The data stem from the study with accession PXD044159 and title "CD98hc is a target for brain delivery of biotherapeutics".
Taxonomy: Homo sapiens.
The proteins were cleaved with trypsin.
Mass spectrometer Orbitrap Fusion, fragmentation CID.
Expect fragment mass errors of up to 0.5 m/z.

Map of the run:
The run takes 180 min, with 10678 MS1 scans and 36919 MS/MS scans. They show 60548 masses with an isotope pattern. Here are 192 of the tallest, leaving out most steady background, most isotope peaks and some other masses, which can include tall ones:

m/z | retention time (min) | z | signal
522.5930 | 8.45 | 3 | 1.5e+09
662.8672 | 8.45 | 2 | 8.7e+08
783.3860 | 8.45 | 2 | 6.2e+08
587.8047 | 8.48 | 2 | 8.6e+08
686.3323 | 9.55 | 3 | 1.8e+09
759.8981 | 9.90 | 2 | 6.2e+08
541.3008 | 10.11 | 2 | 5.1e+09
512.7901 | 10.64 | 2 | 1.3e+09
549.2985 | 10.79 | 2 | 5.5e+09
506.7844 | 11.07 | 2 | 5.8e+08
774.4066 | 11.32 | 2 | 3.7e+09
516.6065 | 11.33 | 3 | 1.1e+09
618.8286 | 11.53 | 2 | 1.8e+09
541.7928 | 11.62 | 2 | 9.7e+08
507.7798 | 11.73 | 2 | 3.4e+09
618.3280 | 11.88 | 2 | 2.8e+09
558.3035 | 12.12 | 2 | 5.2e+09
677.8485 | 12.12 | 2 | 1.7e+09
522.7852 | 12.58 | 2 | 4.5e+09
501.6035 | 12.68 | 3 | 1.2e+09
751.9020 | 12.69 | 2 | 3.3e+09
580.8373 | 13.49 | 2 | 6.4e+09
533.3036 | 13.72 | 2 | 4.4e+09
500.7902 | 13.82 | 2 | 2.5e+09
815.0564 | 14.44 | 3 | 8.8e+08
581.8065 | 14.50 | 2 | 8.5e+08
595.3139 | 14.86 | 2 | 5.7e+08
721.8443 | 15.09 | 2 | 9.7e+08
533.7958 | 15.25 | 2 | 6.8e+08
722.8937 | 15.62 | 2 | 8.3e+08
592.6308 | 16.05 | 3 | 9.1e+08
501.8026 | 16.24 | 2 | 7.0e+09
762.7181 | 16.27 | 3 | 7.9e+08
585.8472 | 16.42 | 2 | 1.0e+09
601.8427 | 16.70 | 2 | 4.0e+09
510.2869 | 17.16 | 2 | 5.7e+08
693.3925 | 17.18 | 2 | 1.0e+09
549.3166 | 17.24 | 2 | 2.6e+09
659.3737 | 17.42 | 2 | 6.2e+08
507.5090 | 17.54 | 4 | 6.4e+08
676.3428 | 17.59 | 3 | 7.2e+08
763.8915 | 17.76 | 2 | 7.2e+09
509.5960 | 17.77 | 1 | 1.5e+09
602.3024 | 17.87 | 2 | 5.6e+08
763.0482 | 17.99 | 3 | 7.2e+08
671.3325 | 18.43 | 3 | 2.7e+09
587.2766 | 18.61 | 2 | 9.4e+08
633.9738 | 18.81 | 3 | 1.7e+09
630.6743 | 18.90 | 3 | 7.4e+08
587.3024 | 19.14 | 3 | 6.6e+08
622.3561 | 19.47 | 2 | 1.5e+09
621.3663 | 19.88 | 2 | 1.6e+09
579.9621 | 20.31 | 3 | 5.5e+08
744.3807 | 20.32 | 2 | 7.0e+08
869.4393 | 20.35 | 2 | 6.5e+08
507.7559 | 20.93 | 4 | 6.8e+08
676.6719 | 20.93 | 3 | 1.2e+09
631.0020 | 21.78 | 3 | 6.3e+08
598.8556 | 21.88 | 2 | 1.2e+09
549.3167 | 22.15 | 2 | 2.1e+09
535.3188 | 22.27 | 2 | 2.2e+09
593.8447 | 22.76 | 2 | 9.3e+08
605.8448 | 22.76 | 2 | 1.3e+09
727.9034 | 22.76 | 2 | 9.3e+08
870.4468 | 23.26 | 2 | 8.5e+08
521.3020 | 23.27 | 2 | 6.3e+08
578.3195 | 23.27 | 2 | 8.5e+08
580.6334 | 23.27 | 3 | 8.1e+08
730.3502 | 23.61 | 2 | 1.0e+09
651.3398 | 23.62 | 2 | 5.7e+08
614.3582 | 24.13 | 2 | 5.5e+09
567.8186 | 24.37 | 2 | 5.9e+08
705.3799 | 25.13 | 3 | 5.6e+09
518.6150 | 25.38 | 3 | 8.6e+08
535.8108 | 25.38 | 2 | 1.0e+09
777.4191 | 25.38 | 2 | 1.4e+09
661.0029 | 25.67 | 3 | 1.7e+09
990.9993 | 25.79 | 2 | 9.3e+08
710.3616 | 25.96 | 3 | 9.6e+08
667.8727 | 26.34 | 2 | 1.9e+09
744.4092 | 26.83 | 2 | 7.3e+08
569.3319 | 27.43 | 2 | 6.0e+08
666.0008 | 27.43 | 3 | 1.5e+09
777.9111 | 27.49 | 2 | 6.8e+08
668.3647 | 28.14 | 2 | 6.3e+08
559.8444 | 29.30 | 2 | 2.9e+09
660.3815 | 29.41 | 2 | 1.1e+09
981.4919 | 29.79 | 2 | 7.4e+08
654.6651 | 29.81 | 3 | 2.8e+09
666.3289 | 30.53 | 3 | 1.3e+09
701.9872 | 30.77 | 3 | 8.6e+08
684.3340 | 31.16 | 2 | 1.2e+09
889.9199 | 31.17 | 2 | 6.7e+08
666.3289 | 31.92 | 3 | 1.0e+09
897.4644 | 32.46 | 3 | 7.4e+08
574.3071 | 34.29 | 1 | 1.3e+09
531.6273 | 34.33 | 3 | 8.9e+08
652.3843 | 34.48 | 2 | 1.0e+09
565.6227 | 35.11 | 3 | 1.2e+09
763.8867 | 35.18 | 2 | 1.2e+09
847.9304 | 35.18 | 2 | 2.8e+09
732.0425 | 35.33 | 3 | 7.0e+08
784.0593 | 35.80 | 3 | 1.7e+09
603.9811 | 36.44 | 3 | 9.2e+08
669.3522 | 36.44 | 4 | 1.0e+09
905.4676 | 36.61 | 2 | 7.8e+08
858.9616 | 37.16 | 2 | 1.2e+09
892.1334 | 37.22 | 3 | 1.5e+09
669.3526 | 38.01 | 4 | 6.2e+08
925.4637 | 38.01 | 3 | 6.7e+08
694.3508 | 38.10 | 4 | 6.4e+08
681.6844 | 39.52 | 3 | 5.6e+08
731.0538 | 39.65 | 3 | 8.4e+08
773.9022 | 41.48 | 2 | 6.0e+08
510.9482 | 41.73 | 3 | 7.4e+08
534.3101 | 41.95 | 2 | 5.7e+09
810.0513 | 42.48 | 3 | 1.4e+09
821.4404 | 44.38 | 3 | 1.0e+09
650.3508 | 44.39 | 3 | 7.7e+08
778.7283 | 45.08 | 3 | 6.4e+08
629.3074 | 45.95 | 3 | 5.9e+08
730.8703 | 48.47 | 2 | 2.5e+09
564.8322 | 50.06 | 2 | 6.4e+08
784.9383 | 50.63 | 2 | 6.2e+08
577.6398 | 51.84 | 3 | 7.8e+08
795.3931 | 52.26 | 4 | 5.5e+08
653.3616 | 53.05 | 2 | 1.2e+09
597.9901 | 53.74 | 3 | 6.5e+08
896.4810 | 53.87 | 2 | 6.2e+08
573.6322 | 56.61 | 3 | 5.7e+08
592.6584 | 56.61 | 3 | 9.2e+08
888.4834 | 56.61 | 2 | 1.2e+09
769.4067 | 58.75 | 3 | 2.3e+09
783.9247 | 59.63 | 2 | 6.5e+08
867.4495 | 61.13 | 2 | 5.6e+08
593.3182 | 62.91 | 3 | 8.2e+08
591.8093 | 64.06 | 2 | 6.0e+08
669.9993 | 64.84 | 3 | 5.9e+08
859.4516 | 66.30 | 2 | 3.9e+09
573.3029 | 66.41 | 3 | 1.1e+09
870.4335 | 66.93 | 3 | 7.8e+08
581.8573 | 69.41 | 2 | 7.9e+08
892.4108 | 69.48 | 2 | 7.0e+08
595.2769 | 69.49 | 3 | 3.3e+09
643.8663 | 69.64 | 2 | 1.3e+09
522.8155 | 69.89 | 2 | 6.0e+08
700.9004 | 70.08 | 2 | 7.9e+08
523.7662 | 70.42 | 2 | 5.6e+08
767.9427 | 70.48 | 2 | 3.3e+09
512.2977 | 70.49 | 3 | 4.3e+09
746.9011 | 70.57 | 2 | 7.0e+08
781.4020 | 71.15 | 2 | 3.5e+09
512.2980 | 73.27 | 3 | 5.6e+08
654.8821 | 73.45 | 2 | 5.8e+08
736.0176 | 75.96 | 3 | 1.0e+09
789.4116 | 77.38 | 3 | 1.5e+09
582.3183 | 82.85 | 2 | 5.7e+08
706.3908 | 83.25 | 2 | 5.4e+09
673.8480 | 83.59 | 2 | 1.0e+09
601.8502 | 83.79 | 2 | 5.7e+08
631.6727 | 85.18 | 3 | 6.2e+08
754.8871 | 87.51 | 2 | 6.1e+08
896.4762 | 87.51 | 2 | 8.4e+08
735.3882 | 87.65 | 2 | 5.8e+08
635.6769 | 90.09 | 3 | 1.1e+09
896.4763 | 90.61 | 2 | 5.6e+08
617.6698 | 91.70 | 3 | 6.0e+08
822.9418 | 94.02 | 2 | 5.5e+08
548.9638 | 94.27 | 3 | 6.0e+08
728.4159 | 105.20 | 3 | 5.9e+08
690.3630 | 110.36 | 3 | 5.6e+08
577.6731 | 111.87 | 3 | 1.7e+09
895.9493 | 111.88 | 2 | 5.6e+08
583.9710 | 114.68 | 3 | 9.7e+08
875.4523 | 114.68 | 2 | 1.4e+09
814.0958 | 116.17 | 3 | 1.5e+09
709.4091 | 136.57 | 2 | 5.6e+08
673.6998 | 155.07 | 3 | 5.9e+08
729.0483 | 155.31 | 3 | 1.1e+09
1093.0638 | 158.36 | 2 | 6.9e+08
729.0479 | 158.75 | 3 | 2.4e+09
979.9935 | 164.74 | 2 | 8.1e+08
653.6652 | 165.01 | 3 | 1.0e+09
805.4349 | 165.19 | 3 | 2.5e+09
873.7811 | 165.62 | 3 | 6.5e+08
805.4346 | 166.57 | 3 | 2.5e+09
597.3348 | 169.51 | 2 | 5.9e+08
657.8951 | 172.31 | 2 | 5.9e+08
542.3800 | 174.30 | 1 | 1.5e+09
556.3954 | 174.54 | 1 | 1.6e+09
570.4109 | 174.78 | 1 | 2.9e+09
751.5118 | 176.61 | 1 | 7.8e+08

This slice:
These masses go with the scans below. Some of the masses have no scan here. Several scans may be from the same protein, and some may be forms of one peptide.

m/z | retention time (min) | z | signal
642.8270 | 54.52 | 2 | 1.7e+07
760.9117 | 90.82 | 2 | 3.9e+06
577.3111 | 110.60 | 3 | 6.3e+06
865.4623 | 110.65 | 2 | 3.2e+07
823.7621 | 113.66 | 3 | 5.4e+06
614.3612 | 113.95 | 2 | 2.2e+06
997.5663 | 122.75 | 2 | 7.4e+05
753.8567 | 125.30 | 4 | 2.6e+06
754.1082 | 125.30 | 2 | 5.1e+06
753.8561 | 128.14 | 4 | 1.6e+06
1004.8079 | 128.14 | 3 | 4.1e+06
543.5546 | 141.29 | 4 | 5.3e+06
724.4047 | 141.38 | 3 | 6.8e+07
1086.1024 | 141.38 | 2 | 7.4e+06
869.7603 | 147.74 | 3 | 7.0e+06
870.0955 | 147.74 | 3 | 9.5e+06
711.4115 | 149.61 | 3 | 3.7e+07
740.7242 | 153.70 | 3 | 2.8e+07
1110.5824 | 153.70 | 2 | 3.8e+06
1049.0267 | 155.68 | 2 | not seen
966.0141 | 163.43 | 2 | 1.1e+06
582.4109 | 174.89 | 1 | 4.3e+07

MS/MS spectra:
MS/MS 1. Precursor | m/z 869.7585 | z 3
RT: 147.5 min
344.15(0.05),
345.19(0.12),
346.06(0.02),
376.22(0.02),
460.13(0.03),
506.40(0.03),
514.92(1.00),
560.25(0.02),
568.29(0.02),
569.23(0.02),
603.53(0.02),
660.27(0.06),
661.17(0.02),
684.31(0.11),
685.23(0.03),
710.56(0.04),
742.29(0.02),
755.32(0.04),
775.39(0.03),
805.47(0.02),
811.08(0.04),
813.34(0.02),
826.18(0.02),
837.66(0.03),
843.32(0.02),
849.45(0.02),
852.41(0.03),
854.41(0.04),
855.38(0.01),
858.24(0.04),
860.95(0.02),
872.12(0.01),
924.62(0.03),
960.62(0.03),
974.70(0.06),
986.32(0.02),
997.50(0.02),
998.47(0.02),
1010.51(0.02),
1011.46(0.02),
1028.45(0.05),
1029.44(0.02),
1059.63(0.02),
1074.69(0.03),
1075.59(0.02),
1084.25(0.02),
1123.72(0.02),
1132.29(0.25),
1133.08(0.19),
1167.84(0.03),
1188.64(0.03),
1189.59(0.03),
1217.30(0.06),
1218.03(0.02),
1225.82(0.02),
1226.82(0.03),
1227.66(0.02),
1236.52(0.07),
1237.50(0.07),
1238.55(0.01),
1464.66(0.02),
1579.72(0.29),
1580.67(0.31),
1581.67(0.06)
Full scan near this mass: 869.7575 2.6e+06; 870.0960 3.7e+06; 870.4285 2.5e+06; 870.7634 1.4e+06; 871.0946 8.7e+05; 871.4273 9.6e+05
Annotation:
345.19 → y3
460.13 → y4
660.27 → y6
775.39 → y7
1028.45 → y9
514.92 → y9^2
710.56 → y12^2
1084.25 → y19^2
344.15 → b1
1188.64 → b9
1464.66 → b11
1579.72 → b12
974.70 → b15^2
1074.69 → b17^2
1217.30 → b20^2
1132.29 → b18^2 or y20^2
661.17 → y6 iso1
1029.44 → y9 iso1
1580.67 → b12 iso1
Best hit: [TMT6plex]-NPPGFAFVEFEDPRDAEDAVR, 99%
Source protein: Serine/arginine-rich splicing factor 7 (SRSF7, Q16629)

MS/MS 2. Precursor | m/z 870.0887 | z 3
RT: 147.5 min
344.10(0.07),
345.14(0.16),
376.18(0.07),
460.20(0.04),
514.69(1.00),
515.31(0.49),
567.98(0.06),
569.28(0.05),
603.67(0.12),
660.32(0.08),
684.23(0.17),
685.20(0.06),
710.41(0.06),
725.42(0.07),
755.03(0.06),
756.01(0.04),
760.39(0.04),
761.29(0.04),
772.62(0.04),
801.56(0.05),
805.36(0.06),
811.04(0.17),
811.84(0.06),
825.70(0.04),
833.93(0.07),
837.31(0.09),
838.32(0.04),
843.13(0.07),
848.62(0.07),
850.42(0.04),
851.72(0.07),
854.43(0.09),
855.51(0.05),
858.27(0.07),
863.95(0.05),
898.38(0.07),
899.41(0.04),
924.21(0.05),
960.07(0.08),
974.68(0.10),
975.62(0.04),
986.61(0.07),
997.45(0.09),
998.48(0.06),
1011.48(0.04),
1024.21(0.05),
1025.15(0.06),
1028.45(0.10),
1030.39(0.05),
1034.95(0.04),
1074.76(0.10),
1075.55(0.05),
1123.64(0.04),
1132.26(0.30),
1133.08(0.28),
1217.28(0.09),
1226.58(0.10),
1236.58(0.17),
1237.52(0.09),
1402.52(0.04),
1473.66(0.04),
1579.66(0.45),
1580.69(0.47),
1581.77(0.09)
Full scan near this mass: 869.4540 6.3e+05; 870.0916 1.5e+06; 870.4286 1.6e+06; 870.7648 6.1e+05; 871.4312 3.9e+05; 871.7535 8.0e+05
Annotation: no ion series assigned
Best hit: not identified

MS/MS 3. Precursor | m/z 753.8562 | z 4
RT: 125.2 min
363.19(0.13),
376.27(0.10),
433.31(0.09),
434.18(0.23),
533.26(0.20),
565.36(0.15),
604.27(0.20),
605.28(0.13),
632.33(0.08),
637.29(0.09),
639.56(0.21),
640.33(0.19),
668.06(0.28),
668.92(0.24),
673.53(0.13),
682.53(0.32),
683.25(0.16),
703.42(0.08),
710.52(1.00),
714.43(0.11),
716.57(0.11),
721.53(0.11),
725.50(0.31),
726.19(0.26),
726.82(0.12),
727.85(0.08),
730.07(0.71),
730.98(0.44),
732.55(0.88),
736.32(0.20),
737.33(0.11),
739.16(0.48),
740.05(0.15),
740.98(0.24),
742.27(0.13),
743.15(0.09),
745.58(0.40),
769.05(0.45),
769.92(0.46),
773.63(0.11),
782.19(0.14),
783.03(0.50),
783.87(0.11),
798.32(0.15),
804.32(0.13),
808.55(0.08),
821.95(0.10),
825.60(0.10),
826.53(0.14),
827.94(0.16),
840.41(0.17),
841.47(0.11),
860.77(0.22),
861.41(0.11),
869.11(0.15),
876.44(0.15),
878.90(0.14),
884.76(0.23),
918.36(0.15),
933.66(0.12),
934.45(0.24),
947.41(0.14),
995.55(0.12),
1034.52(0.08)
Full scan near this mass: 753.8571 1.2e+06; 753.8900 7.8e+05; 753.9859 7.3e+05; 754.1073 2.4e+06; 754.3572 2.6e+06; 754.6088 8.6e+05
Annotation:
363.19 → y3
434.18 → y4
533.26 → y5
604.27 → y6
703.42 → y7
725.50 → y14^2
769.05 → y15^2
825.60 → y16^2
933.66 → y18^2
947.41 → b9
1034.52 → b10
739.16 → b14^2
730.07 → b14-18^2
Best hit: [TMT6plex]-GAGAASSTDSLDTLSN[Deamidated]GPEGC[Carbamidomethyl]MVAVATSR, 40% / other, 60%
Source protein: Neurofilament heavy polypeptide (NEFH, P12036), if the peptide is right

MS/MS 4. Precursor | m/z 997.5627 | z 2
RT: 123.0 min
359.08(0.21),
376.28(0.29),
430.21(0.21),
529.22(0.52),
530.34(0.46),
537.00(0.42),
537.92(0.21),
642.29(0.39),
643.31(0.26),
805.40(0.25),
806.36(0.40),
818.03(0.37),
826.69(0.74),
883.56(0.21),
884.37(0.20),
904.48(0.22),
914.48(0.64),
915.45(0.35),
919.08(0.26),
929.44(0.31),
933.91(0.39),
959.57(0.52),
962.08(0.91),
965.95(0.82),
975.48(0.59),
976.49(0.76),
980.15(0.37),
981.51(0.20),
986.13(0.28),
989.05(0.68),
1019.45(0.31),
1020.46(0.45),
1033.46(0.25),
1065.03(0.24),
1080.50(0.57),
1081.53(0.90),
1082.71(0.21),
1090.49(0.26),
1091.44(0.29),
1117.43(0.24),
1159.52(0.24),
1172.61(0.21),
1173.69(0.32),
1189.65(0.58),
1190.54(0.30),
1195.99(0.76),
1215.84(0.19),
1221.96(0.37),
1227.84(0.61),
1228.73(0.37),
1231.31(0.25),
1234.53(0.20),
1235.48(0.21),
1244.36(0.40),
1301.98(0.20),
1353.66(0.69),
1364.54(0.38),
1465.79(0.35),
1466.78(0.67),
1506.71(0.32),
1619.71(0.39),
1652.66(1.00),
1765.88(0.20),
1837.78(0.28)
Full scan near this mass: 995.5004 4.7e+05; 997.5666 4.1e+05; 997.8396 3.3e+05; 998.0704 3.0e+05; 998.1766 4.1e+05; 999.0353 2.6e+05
Annotation:
376.28 → y1
975.48 → y7
1090.49 → y8
1189.65 → y9
1465.79 → y11
359.08 → b1
430.21 → b2
529.22 → b3
642.29 → b4
805.40 → b5
904.48 → b6
1019.45 → b7
1234.53 → b9
1172.61 → y9-17
1190.54 → y9 iso1
Best hit: [TMT6plex]-EAVLYVDSQEAALK[TMT6plex], 99%
Source protein: Ketimine reductase mu-crystallin (CRYM, Q14894)

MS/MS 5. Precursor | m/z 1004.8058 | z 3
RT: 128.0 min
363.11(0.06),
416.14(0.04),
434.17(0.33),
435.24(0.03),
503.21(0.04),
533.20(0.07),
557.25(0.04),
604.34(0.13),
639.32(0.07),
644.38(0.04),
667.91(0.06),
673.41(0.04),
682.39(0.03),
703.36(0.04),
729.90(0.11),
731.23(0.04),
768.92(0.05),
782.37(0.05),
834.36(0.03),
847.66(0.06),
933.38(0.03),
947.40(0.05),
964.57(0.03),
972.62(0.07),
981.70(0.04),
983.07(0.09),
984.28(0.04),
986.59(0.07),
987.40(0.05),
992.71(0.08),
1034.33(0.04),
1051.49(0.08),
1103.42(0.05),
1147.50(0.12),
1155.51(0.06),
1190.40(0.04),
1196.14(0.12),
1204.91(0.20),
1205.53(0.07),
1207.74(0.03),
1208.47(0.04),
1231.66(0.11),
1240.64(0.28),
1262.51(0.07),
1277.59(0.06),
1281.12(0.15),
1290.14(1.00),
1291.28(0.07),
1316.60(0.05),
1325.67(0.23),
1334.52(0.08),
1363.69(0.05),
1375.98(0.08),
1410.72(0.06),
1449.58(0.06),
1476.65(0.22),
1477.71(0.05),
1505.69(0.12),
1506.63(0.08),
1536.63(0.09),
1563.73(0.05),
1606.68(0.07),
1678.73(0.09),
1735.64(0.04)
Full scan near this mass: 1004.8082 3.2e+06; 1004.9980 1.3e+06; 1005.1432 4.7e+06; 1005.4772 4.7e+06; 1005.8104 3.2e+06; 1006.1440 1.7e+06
Annotation:
363.11 → y3
434.17 → y4
533.20 → y5
604.34 → y6
703.36 → y7
834.36 → y8
1051.49 → y10
1277.59 → y12
639.32 → y12^2
1334.52 → y13
667.91 → y13^2
1449.58 → y14
1536.63 → y15
768.92 → y15^2
933.38 → y18^2
557.25 → b5
644.38 → b6
731.23 → b7
947.40 → b9
1147.50 → b11
1262.51 → b12
1476.65 → b14
1563.73 → b15
782.37 → b15^2
1678.73 → b16
1735.64 → b17
1155.51 → b22^2
1204.91 → b23^2
1240.64 → b24^2
1290.14 → b25^2
1325.67 → b26^2
1375.98 → b27^2
416.14 → y4-18
729.90 → b14-18^2
1196.14 → b23-18^2
1231.66 → b24-18^2
1281.12 → b25-18^2
1410.72 → b28-18^2
435.24 → y4 iso1
1477.71 → b14 iso1
Best hit: [TMT6plex]-GAGAASSTDSLDTLSN[Deamidated]GPEGC[Carbamidomethyl]MVAVATSR, 99%
Source protein: Neurofilament heavy polypeptide (NEFH, P12036)

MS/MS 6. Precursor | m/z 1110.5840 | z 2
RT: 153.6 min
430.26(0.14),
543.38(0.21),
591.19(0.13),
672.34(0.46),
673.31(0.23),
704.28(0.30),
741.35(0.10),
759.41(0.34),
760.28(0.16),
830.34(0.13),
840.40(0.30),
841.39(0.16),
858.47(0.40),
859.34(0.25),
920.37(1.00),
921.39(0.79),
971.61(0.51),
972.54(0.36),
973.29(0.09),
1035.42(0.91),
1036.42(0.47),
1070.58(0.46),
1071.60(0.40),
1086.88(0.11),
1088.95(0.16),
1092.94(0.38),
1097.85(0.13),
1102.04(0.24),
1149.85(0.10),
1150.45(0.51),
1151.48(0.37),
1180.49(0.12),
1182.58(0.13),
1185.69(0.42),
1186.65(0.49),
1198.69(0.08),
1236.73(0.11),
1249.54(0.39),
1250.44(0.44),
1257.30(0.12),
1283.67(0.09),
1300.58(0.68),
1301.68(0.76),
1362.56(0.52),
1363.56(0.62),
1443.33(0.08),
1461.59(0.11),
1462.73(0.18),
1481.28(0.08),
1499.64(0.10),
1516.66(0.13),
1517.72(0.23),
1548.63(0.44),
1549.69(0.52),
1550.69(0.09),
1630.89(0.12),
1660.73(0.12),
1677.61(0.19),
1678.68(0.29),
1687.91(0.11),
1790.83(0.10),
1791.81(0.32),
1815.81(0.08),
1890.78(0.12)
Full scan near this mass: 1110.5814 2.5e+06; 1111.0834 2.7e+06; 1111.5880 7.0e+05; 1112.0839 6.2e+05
Annotation:
591.19 → y7
704.28 → y8
920.37 → y10
1035.42 → y11
1150.45 → y12
1249.54 → y13
1362.56 → y14
1461.59 → y15
1548.63 → y16
1677.61 → y17
1790.83 → y18
430.26 → b2
543.38 → b3
672.34 → b4
759.41 → b5
858.47 → b6
971.61 → b7
1070.58 → b8
1185.69 → b9
1300.58 → b10
1516.66 → b12
1660.73 → y17-17
741.35 → b5-18
840.40 → b6-18
830.34 → y17-18^2 or a6
673.31 → b4 iso1
760.28 → b5 iso1
841.39 → b6-18 iso1
859.34 → b6 iso1
972.54 → b7 iso1
1036.42 → y11 iso1
1071.60 → b8 iso1
1151.48 → y12 iso1
1549.69 → y16 iso1
Best hit: [TMT6plex]-TVLESVLVDDSELGGAGSSR, 99%
Source protein: Prostaglandin D2 receptor 2 (PTGDR2, Q9Y5Y4)

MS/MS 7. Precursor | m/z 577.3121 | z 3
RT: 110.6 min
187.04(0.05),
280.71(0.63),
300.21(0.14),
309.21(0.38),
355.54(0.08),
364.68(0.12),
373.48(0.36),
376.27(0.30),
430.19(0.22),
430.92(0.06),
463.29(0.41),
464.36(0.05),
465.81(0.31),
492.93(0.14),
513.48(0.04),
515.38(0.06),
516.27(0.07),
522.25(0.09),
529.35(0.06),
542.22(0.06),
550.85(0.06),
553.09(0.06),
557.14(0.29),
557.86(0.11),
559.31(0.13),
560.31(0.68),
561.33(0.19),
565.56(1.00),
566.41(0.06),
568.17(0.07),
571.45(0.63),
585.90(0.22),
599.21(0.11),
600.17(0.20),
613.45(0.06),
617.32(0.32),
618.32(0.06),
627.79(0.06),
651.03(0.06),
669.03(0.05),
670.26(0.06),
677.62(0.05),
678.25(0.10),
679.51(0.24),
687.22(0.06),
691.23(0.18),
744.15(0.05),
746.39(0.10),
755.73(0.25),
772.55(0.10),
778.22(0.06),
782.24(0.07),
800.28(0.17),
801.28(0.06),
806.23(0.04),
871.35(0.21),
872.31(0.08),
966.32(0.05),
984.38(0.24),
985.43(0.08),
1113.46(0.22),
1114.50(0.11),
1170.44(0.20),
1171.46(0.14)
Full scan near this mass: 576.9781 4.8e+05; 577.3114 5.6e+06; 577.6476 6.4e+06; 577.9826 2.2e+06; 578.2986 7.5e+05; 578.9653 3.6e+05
Annotation:
376.27 → y1
463.29 → y2
560.31 → y3
280.71 → y3^2
617.32 → y4
309.21 → y4^2
746.39 → y5
465.81 → y7^2
522.25 → y8^2
565.56 → y9^2
651.03 → y11^2
679.51 → y12^2
744.15 → y13^2
772.55 → y14^2
187.04 → b2
600.17 → b7
687.22 → b8
800.28 → b9
871.35 → b10
984.38 → b11
492.93 → b11^2
1113.46 → b12
1170.44 → b13
585.90 → b13^2
678.25 → b15^2
542.22 → y3-18
599.21 → y4-18
613.45 → y10-18^2
782.24 → b9-18
430.19 → b5 or y6^2
571.45 → parent-18^3
464.36 → y2 iso1
561.33 → y3 iso1
618.32 → y4 iso1
801.28 → b9 iso1
872.31 → b10 iso1
985.43 → b11 iso1
1114.50 → b12 iso1
1171.46 → b13 iso1
Best hit: DAGEGGLSLAIEGPSK[TMT6plex], 99%
Source protein: Filamin-A (FLNA, P21333)

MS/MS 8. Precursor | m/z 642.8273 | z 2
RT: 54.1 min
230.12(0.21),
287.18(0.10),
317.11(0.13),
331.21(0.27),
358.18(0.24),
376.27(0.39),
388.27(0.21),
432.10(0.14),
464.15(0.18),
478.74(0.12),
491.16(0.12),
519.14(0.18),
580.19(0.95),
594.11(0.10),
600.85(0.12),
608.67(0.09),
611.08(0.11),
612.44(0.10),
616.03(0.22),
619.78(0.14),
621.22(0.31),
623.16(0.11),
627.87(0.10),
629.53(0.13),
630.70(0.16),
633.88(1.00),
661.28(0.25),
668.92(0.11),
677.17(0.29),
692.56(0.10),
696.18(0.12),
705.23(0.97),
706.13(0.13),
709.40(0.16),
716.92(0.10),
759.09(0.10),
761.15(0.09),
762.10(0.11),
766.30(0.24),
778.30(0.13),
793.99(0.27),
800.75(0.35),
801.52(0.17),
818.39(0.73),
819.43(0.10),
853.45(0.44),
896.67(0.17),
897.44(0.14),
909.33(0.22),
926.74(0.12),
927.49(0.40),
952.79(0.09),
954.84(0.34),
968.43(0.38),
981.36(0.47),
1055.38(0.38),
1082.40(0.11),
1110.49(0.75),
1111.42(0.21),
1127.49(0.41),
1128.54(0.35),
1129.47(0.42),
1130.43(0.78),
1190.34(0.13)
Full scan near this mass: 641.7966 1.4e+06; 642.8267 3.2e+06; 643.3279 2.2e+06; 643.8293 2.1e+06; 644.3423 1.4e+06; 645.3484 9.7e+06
Annotation:
580.19 → y4
709.40 → y5
766.30 → y6
968.43 → y8
317.11 → b1
388.27 → b2
519.14 → b3
705.23 → b5
818.39 → b6
981.36 → b7
1110.49 → b8
491.16 → a3
633.88 → parent-18^2
706.13 → b5 iso1
819.43 → b6 iso1
1111.42 → b8 iso1
Best hit: [TMT6plex]-SAMGELYER, 99%
Source protein: Neurofilament heavy polypeptide (NEFH, P12036)

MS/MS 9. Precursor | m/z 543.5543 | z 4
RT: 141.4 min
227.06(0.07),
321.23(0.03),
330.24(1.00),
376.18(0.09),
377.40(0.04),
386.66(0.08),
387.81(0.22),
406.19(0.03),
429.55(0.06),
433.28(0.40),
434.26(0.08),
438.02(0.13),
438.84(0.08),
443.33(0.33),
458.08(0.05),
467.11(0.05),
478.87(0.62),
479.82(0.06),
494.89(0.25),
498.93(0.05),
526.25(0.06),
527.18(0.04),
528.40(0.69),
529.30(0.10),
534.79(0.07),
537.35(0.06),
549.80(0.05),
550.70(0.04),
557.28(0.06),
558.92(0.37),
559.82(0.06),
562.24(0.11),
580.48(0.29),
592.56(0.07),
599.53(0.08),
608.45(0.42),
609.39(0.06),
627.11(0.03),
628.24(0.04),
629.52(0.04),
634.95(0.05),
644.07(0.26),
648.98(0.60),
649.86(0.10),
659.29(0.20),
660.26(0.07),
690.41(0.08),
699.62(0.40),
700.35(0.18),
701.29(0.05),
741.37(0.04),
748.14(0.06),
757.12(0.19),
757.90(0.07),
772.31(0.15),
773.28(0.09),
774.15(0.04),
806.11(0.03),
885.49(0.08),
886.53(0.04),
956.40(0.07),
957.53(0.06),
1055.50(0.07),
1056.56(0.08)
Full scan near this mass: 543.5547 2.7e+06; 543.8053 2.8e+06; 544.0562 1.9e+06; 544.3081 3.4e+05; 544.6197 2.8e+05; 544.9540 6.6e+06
Annotation:
376.18 → y1
433.28 → y2
562.24 → y3
659.29 → y4
387.81 → y5^2
494.89 → y7^2
558.92 → y8^2
608.45 → y9^2
644.07 → y10^2
700.35 → y11^2
772.31 → b6
885.49 → b7
443.33 → b7^2
956.40 → b8
478.87 → b8^2
1055.50 → b9
528.40 → b9^2
648.98 → b11^2
699.62 → b12^2
330.24 → y4^2 or b5^2
757.12 → y12^2 or b13^2
434.26 → y2 iso1
660.26 → y4 iso1
773.28 → b6 iso1
886.53 → b7 iso1
957.53 → b8 iso1
Best hit: [TMT6plex]-DAGEGLLAVQITDPEGK[TMT6plex], 99%
Source protein: Filamin-A (FLNA, P21333)

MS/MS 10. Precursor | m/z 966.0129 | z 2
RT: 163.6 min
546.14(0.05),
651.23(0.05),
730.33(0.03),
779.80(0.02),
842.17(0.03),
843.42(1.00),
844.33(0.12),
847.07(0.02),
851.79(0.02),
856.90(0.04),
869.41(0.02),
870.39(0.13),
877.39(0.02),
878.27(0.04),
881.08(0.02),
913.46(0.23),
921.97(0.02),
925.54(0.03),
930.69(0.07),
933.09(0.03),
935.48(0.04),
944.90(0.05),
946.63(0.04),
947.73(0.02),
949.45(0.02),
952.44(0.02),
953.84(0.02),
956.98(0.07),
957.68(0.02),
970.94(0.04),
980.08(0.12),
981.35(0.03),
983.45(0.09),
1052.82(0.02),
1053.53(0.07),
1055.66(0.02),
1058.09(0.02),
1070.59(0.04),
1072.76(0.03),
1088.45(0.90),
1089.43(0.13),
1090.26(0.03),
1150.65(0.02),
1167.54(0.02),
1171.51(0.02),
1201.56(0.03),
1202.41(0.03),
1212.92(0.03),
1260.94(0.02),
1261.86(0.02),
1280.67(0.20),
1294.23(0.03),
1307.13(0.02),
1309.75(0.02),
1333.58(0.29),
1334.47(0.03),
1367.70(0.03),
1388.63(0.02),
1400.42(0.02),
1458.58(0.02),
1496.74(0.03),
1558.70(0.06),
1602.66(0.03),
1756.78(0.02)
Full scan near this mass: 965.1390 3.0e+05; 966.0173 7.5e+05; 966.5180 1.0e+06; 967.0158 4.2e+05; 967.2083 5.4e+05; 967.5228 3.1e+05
Annotation:
651.23 → y6
878.27 → y8
1088.45 → y10
1201.56 → y11
1602.66 → y16
730.33 → b6
843.42 → b7
1053.53 → b9
1167.54 → b10
1280.67 → b11
1367.70 → b12
1496.74 → b13
546.14 → y5-18
1070.59 → y10-18
956.98 → parent-18^2
844.33 → b7 iso1
1089.43 → y10 iso1
Best hit: [TMT6plex]-VGSAADIPINISETDLS, 99%
Source protein: Filamin-A (FLNA, P21333)

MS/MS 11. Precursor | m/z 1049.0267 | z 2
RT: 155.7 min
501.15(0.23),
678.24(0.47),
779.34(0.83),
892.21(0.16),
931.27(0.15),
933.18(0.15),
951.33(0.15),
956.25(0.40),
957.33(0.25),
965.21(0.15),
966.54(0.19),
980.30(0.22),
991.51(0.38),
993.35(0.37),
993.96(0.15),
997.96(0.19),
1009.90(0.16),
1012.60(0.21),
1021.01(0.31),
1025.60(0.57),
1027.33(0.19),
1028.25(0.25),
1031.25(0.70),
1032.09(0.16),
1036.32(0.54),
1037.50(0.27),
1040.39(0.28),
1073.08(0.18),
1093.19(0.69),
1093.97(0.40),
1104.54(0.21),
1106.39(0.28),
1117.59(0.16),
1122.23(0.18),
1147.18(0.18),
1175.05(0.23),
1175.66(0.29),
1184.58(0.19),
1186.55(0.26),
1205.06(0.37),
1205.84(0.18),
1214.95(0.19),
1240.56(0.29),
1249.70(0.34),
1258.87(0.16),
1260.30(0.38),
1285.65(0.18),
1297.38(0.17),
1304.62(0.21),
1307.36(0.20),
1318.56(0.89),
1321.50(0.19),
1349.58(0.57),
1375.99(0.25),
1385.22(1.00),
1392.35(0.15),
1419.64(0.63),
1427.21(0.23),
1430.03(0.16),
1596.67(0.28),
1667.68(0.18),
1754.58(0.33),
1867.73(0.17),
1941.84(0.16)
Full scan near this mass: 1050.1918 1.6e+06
Annotation:
678.24 → y5
993.35 → y8
1106.39 → y9
1318.56 → y11
1596.67 → y13
1667.68 → y14
1754.58 → y15
501.15 → b3
779.34 → b5
991.51 → b7
1104.54 → b8
1175.66 → b9
1304.62 → b10
1419.64 → b11
Best hit: [TMT6plex]-LSAYDLVLAEDEEMNR, 99%
Source protein: Guanine nucleotide-binding protein G(i) subunit alpha-2 (GNAI2, P04899)

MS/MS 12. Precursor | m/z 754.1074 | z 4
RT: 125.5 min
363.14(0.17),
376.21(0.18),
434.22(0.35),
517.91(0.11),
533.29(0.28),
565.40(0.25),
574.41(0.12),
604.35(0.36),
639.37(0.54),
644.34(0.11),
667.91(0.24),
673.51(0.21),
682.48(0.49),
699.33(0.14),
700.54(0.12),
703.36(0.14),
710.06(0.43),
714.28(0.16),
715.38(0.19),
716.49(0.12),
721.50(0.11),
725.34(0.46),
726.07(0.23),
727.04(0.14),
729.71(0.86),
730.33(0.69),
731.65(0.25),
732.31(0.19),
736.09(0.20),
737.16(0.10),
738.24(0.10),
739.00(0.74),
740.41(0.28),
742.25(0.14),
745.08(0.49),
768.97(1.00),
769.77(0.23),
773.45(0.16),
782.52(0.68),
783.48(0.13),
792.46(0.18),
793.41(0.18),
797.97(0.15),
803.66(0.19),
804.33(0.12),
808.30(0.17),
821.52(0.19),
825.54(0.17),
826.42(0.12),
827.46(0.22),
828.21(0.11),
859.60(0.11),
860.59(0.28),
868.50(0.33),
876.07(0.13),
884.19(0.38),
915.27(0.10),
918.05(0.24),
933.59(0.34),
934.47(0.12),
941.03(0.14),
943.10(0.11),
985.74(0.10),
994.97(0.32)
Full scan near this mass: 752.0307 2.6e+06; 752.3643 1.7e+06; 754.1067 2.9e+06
Annotation:
363.14 → y3
434.22 → y4
533.29 → y5
604.35 → y6
639.37 → y12^2
725.34 → y14^2
768.97 → y15^2
825.54 → y16^2
876.07 → y17^2
933.59 → y18^2
644.34 → b6
739.00 → b14^2
782.52 → b15^2
868.50 → b17^2
703.36 → y7 or a7
Best hit: [TMT6plex]-GAGAASSTDSLDTLSN[Deamidated]GPEGC[Carbamidomethyl]MVAVATSR selected as M+1, 90%
Source protein: Neurofilament heavy polypeptide (NEFH, P12036)

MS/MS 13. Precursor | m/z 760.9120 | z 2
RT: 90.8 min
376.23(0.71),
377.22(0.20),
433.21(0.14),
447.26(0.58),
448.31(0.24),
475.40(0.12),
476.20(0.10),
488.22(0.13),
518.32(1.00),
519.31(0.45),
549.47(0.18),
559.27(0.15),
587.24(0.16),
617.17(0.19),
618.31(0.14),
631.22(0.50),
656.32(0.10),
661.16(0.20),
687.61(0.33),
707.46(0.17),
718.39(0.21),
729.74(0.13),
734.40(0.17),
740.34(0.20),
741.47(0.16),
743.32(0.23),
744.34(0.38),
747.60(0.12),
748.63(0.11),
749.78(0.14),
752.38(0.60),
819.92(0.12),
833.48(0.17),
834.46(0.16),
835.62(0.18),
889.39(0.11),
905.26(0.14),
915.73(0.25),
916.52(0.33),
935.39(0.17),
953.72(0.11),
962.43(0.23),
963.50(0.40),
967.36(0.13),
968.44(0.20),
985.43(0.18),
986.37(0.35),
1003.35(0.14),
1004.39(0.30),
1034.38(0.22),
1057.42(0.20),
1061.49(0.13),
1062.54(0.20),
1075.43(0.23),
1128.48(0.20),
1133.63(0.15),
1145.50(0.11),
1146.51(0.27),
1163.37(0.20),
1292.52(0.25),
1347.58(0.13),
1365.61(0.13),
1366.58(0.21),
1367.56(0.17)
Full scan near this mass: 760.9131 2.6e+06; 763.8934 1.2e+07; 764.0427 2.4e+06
Annotation:
376.23 → y1
447.26 → y2
518.32 → y3
718.39 → y5
833.48 → y6
962.43 → y7
1061.49 → y8
559.27 → b6
1003.35 → b10
1145.50 → b12
985.43 → b10-18
377.22 → y1 iso1
448.31 → y2 iso1
519.31 → y3 iso1
Best hit: SLGMAVEDTVAAK[TMT6plex], 99%
Source protein: Ketimine reductase mu-crystallin (CRYM, Q14894)

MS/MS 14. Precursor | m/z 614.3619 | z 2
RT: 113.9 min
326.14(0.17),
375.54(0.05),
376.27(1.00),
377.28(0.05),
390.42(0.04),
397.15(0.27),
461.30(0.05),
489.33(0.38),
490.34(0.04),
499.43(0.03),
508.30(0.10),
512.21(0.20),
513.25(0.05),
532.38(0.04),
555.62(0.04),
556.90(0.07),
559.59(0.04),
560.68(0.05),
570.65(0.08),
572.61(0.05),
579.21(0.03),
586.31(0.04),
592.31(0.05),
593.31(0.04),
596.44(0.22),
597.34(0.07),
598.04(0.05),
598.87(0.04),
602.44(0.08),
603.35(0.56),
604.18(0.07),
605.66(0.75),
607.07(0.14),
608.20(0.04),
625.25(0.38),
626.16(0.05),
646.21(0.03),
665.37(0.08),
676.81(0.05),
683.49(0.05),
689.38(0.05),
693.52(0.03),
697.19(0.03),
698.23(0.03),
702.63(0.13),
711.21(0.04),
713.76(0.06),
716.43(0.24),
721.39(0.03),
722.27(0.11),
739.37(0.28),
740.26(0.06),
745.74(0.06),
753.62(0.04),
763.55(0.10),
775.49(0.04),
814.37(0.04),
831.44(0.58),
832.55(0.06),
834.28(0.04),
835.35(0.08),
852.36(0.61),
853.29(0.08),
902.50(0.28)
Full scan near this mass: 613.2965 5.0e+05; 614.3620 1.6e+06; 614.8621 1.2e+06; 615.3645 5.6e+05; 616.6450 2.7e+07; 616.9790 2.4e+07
Annotation:
376.27 → y1
489.33 → y2
603.35 → y3
716.43 → y4
831.44 → y5
902.50 → y6
508.30 → y7^2
326.14 → b3
397.15 → b4
512.21 → b5
625.25 → b6
739.37 → b7
852.36 → b8
586.31 → y3-17
721.39 → b7-18
722.27 → b7-17
835.35 → b8-17
605.66 → parent-18^2
377.28 → y1 iso1
490.34 → y2 iso1
513.25 → b5 iso1
604.18 → y3 iso1
626.16 → b6 iso1
740.26 → b7 iso1
832.55 → y5 iso1
853.29 → b8 iso1
Best hit: DPLADLNIK[TMT6plex], 99%
Source protein: Clathrin coat assembly protein AP180 (SNAP91, O60641)

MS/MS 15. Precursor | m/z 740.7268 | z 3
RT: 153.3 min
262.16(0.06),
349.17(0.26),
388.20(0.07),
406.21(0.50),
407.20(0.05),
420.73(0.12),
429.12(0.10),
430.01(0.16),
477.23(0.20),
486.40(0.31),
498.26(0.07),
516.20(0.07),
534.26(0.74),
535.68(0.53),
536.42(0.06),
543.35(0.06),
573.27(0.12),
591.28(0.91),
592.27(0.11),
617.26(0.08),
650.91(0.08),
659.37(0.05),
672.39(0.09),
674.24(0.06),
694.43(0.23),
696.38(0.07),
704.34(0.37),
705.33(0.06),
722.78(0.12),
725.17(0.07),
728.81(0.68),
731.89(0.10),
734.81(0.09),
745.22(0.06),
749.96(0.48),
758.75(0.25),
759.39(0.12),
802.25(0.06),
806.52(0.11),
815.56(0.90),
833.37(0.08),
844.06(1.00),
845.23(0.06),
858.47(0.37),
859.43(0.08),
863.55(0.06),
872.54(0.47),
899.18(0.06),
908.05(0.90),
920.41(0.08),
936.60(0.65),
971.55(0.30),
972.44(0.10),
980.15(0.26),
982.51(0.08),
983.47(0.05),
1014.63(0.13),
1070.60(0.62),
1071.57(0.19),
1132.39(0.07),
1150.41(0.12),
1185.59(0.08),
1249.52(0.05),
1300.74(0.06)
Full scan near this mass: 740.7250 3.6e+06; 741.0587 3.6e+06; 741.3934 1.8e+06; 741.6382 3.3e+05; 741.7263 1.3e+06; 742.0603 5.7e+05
The same neutral mass as scan 6, at another charge and at about the same time. Shared peaks include that scan's b8, b9, b10, y7, y8, y10, y12 and y13.
Annotation:
262.16 → y2
349.17 → y3
406.21 → y4
477.23 → y5
534.26 → y6
591.28 → y7
704.34 → y8
833.37 → y9
920.41 → y10
1150.41 → y12
1249.52 → y13
543.35 → b3
672.39 → b4
759.39 → b5
858.47 → b6
971.55 → b7
486.40 → b7^2
1070.60 → b8
1185.59 → b9
1300.74 → b10
650.91 → b10^2
694.43 → b11^2
758.75 → b12^2
815.56 → b13^2
844.06 → b14^2
872.54 → b15^2
908.05 → b16^2
936.60 → b17^2
980.15 → b18^2
388.20 → y4-18
516.20 → y6-18
573.27 → y7-18
749.96 → b12-18^2
806.52 → b13-18^2
863.55 → b15-18^2
899.18 → b16-18^2
1014.63 → b19-18^2
722.78 → y15-17^2 or y15-18^2
734.81 → parent-18^3
407.20 → y4 iso1
592.27 → y7 iso1
705.33 → y8 iso1
859.43 → b6 iso1
972.44 → b7 iso1
1071.57 → b8 iso1
Best hit: [TMT6plex]-TVLESVLVDDSELGGAGSSR, 99%
Source protein: Prostaglandin D2 receptor 2 (PTGDR2, Q9Y5Y4)

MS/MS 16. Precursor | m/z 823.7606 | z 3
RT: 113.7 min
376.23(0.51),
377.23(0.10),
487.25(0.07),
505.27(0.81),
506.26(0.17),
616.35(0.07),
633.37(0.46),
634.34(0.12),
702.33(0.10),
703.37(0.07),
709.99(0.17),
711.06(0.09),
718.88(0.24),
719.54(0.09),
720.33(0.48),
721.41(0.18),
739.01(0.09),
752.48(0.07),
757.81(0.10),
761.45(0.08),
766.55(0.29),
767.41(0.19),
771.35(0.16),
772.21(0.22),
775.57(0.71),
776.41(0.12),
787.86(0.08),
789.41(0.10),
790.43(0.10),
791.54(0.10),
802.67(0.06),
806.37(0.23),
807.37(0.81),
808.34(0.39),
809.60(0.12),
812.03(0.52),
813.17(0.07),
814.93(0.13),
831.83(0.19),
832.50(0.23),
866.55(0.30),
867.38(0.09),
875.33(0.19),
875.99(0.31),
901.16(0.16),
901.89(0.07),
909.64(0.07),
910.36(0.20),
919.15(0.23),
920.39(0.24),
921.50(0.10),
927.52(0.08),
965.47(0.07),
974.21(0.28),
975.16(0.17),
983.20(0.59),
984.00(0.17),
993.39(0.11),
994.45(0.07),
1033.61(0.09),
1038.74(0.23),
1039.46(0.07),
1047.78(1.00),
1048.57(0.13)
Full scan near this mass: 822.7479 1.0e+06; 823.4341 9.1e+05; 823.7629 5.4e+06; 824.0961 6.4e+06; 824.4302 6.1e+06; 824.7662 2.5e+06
Annotation:
376.23 → y1
505.27 → y2
633.37 → y3
720.33 → y4
807.37 → y5
920.39 → y6
1033.61 → y7
739.01 → y11^2
752.48 → b7
993.39 → b9
718.88 → b13^2
775.57 → b14^2
831.83 → b15^2
875.33 → b16^2
983.20 → b18^2
1047.78 → b19^2
487.25 → y2-18
616.35 → y3-17
702.33 → y4-18
789.41 → y5-18
866.55 → b16-18^2
965.47 → a9
919.15 → b17^2 or y14-18^2
377.23 → y1 iso1
506.26 → y2 iso1
634.34 → y3 iso1
721.41 → y4 iso1
808.34 → y5 iso1
921.50 → y6 iso1
994.45 → b9 iso1
Best hit: EGLDISHLQGQEELLSSQEK[TMT6plex], 99%
Source protein: Solute carrier family 12 member 2 (SLC12A2, P55011)

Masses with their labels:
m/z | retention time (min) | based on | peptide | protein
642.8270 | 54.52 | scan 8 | [TMT6plex]-SAMGELYER | NEFH
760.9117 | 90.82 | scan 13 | SLGMAVEDTVAAK[TMT6plex] | CRYM
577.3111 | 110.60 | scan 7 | DAGEGGLSLAIEGPSK[TMT6plex] | FLNA
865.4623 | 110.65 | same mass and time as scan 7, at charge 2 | DAGEGGLSLAIEGPSK[TMT6plex] | FLNA
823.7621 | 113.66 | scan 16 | EGLDISHLQGQEELLSSQEK[TMT6plex] | SLC12A2
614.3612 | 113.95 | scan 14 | DPLADLNIK[TMT6plex] | SNAP91
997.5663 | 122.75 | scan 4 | [TMT6plex]-EAVLYVDSQEAALK[TMT6plex] | CRYM
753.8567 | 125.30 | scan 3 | [TMT6plex]-GAGAASSTDSLDTLSN[Deamidated]GPEGC[Carbamidomethyl]MVAVATSR (only a guess) | NEFH, if the peptide is right
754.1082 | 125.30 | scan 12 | [TMT6plex]-GAGAASSTDSLDTLSN[Deamidated]GPEGC[Carbamidomethyl]MVAVATSR selected as M+1 | NEFH
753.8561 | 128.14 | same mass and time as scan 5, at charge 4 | [TMT6plex]-GAGAASSTDSLDTLSN[Deamidated]GPEGC[Carbamidomethyl]MVAVATSR | NEFH
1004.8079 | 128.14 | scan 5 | [TMT6plex]-GAGAASSTDSLDTLSN[Deamidated]GPEGC[Carbamidomethyl]MVAVATSR | NEFH
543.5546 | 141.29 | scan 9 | [TMT6plex]-DAGEGLLAVQITDPEGK[TMT6plex] | FLNA
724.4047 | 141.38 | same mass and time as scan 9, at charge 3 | [TMT6plex]-DAGEGLLAVQITDPEGK[TMT6plex] | FLNA
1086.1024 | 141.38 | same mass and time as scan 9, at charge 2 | [TMT6plex]-DAGEGLLAVQITDPEGK[TMT6plex] | FLNA
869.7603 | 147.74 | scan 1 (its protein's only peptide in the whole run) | [TMT6plex]-NPPGFAFVEFEDPRDAEDAVR | SRSF7 (rests on one peptide)
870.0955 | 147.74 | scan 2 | no label | -
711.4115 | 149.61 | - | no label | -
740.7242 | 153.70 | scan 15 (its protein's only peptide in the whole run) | [TMT6plex]-TVLESVLVDDSELGGAGSSR | PTGDR2 (rests on one peptide)
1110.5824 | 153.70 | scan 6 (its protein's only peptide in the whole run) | [TMT6plex]-TVLESVLVDDSELGGAGSSR | PTGDR2 (rests on one peptide)
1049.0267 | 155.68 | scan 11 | [TMT6plex]-LSAYDLVLAEDEEMNR | GNAI2
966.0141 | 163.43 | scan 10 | [TMT6plex]-VGSAADIPINISETDLS | FLNA
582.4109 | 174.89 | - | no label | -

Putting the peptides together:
- Scans 4 and 13: 2 peptides of Ketimine reductase mu-crystallin (CRYM, Q14894). These scans cover residues 243-256 and 292-304 of its 314 residues.
- Scans 5, 8 and 12: 2 peptides of Neurofilament heavy polypeptide (NEFH, P12036). These scans cover residues 67-95 and 140-148 of its 1020 residues. Scan 3 may belong here too.
- Scans 7, 9 and 10: 3 peptides of Filamin-A (FLNA, P21333). These scans cover residues 1574-1590, 1892-1907 and 1965-1981 of its 2647 residues.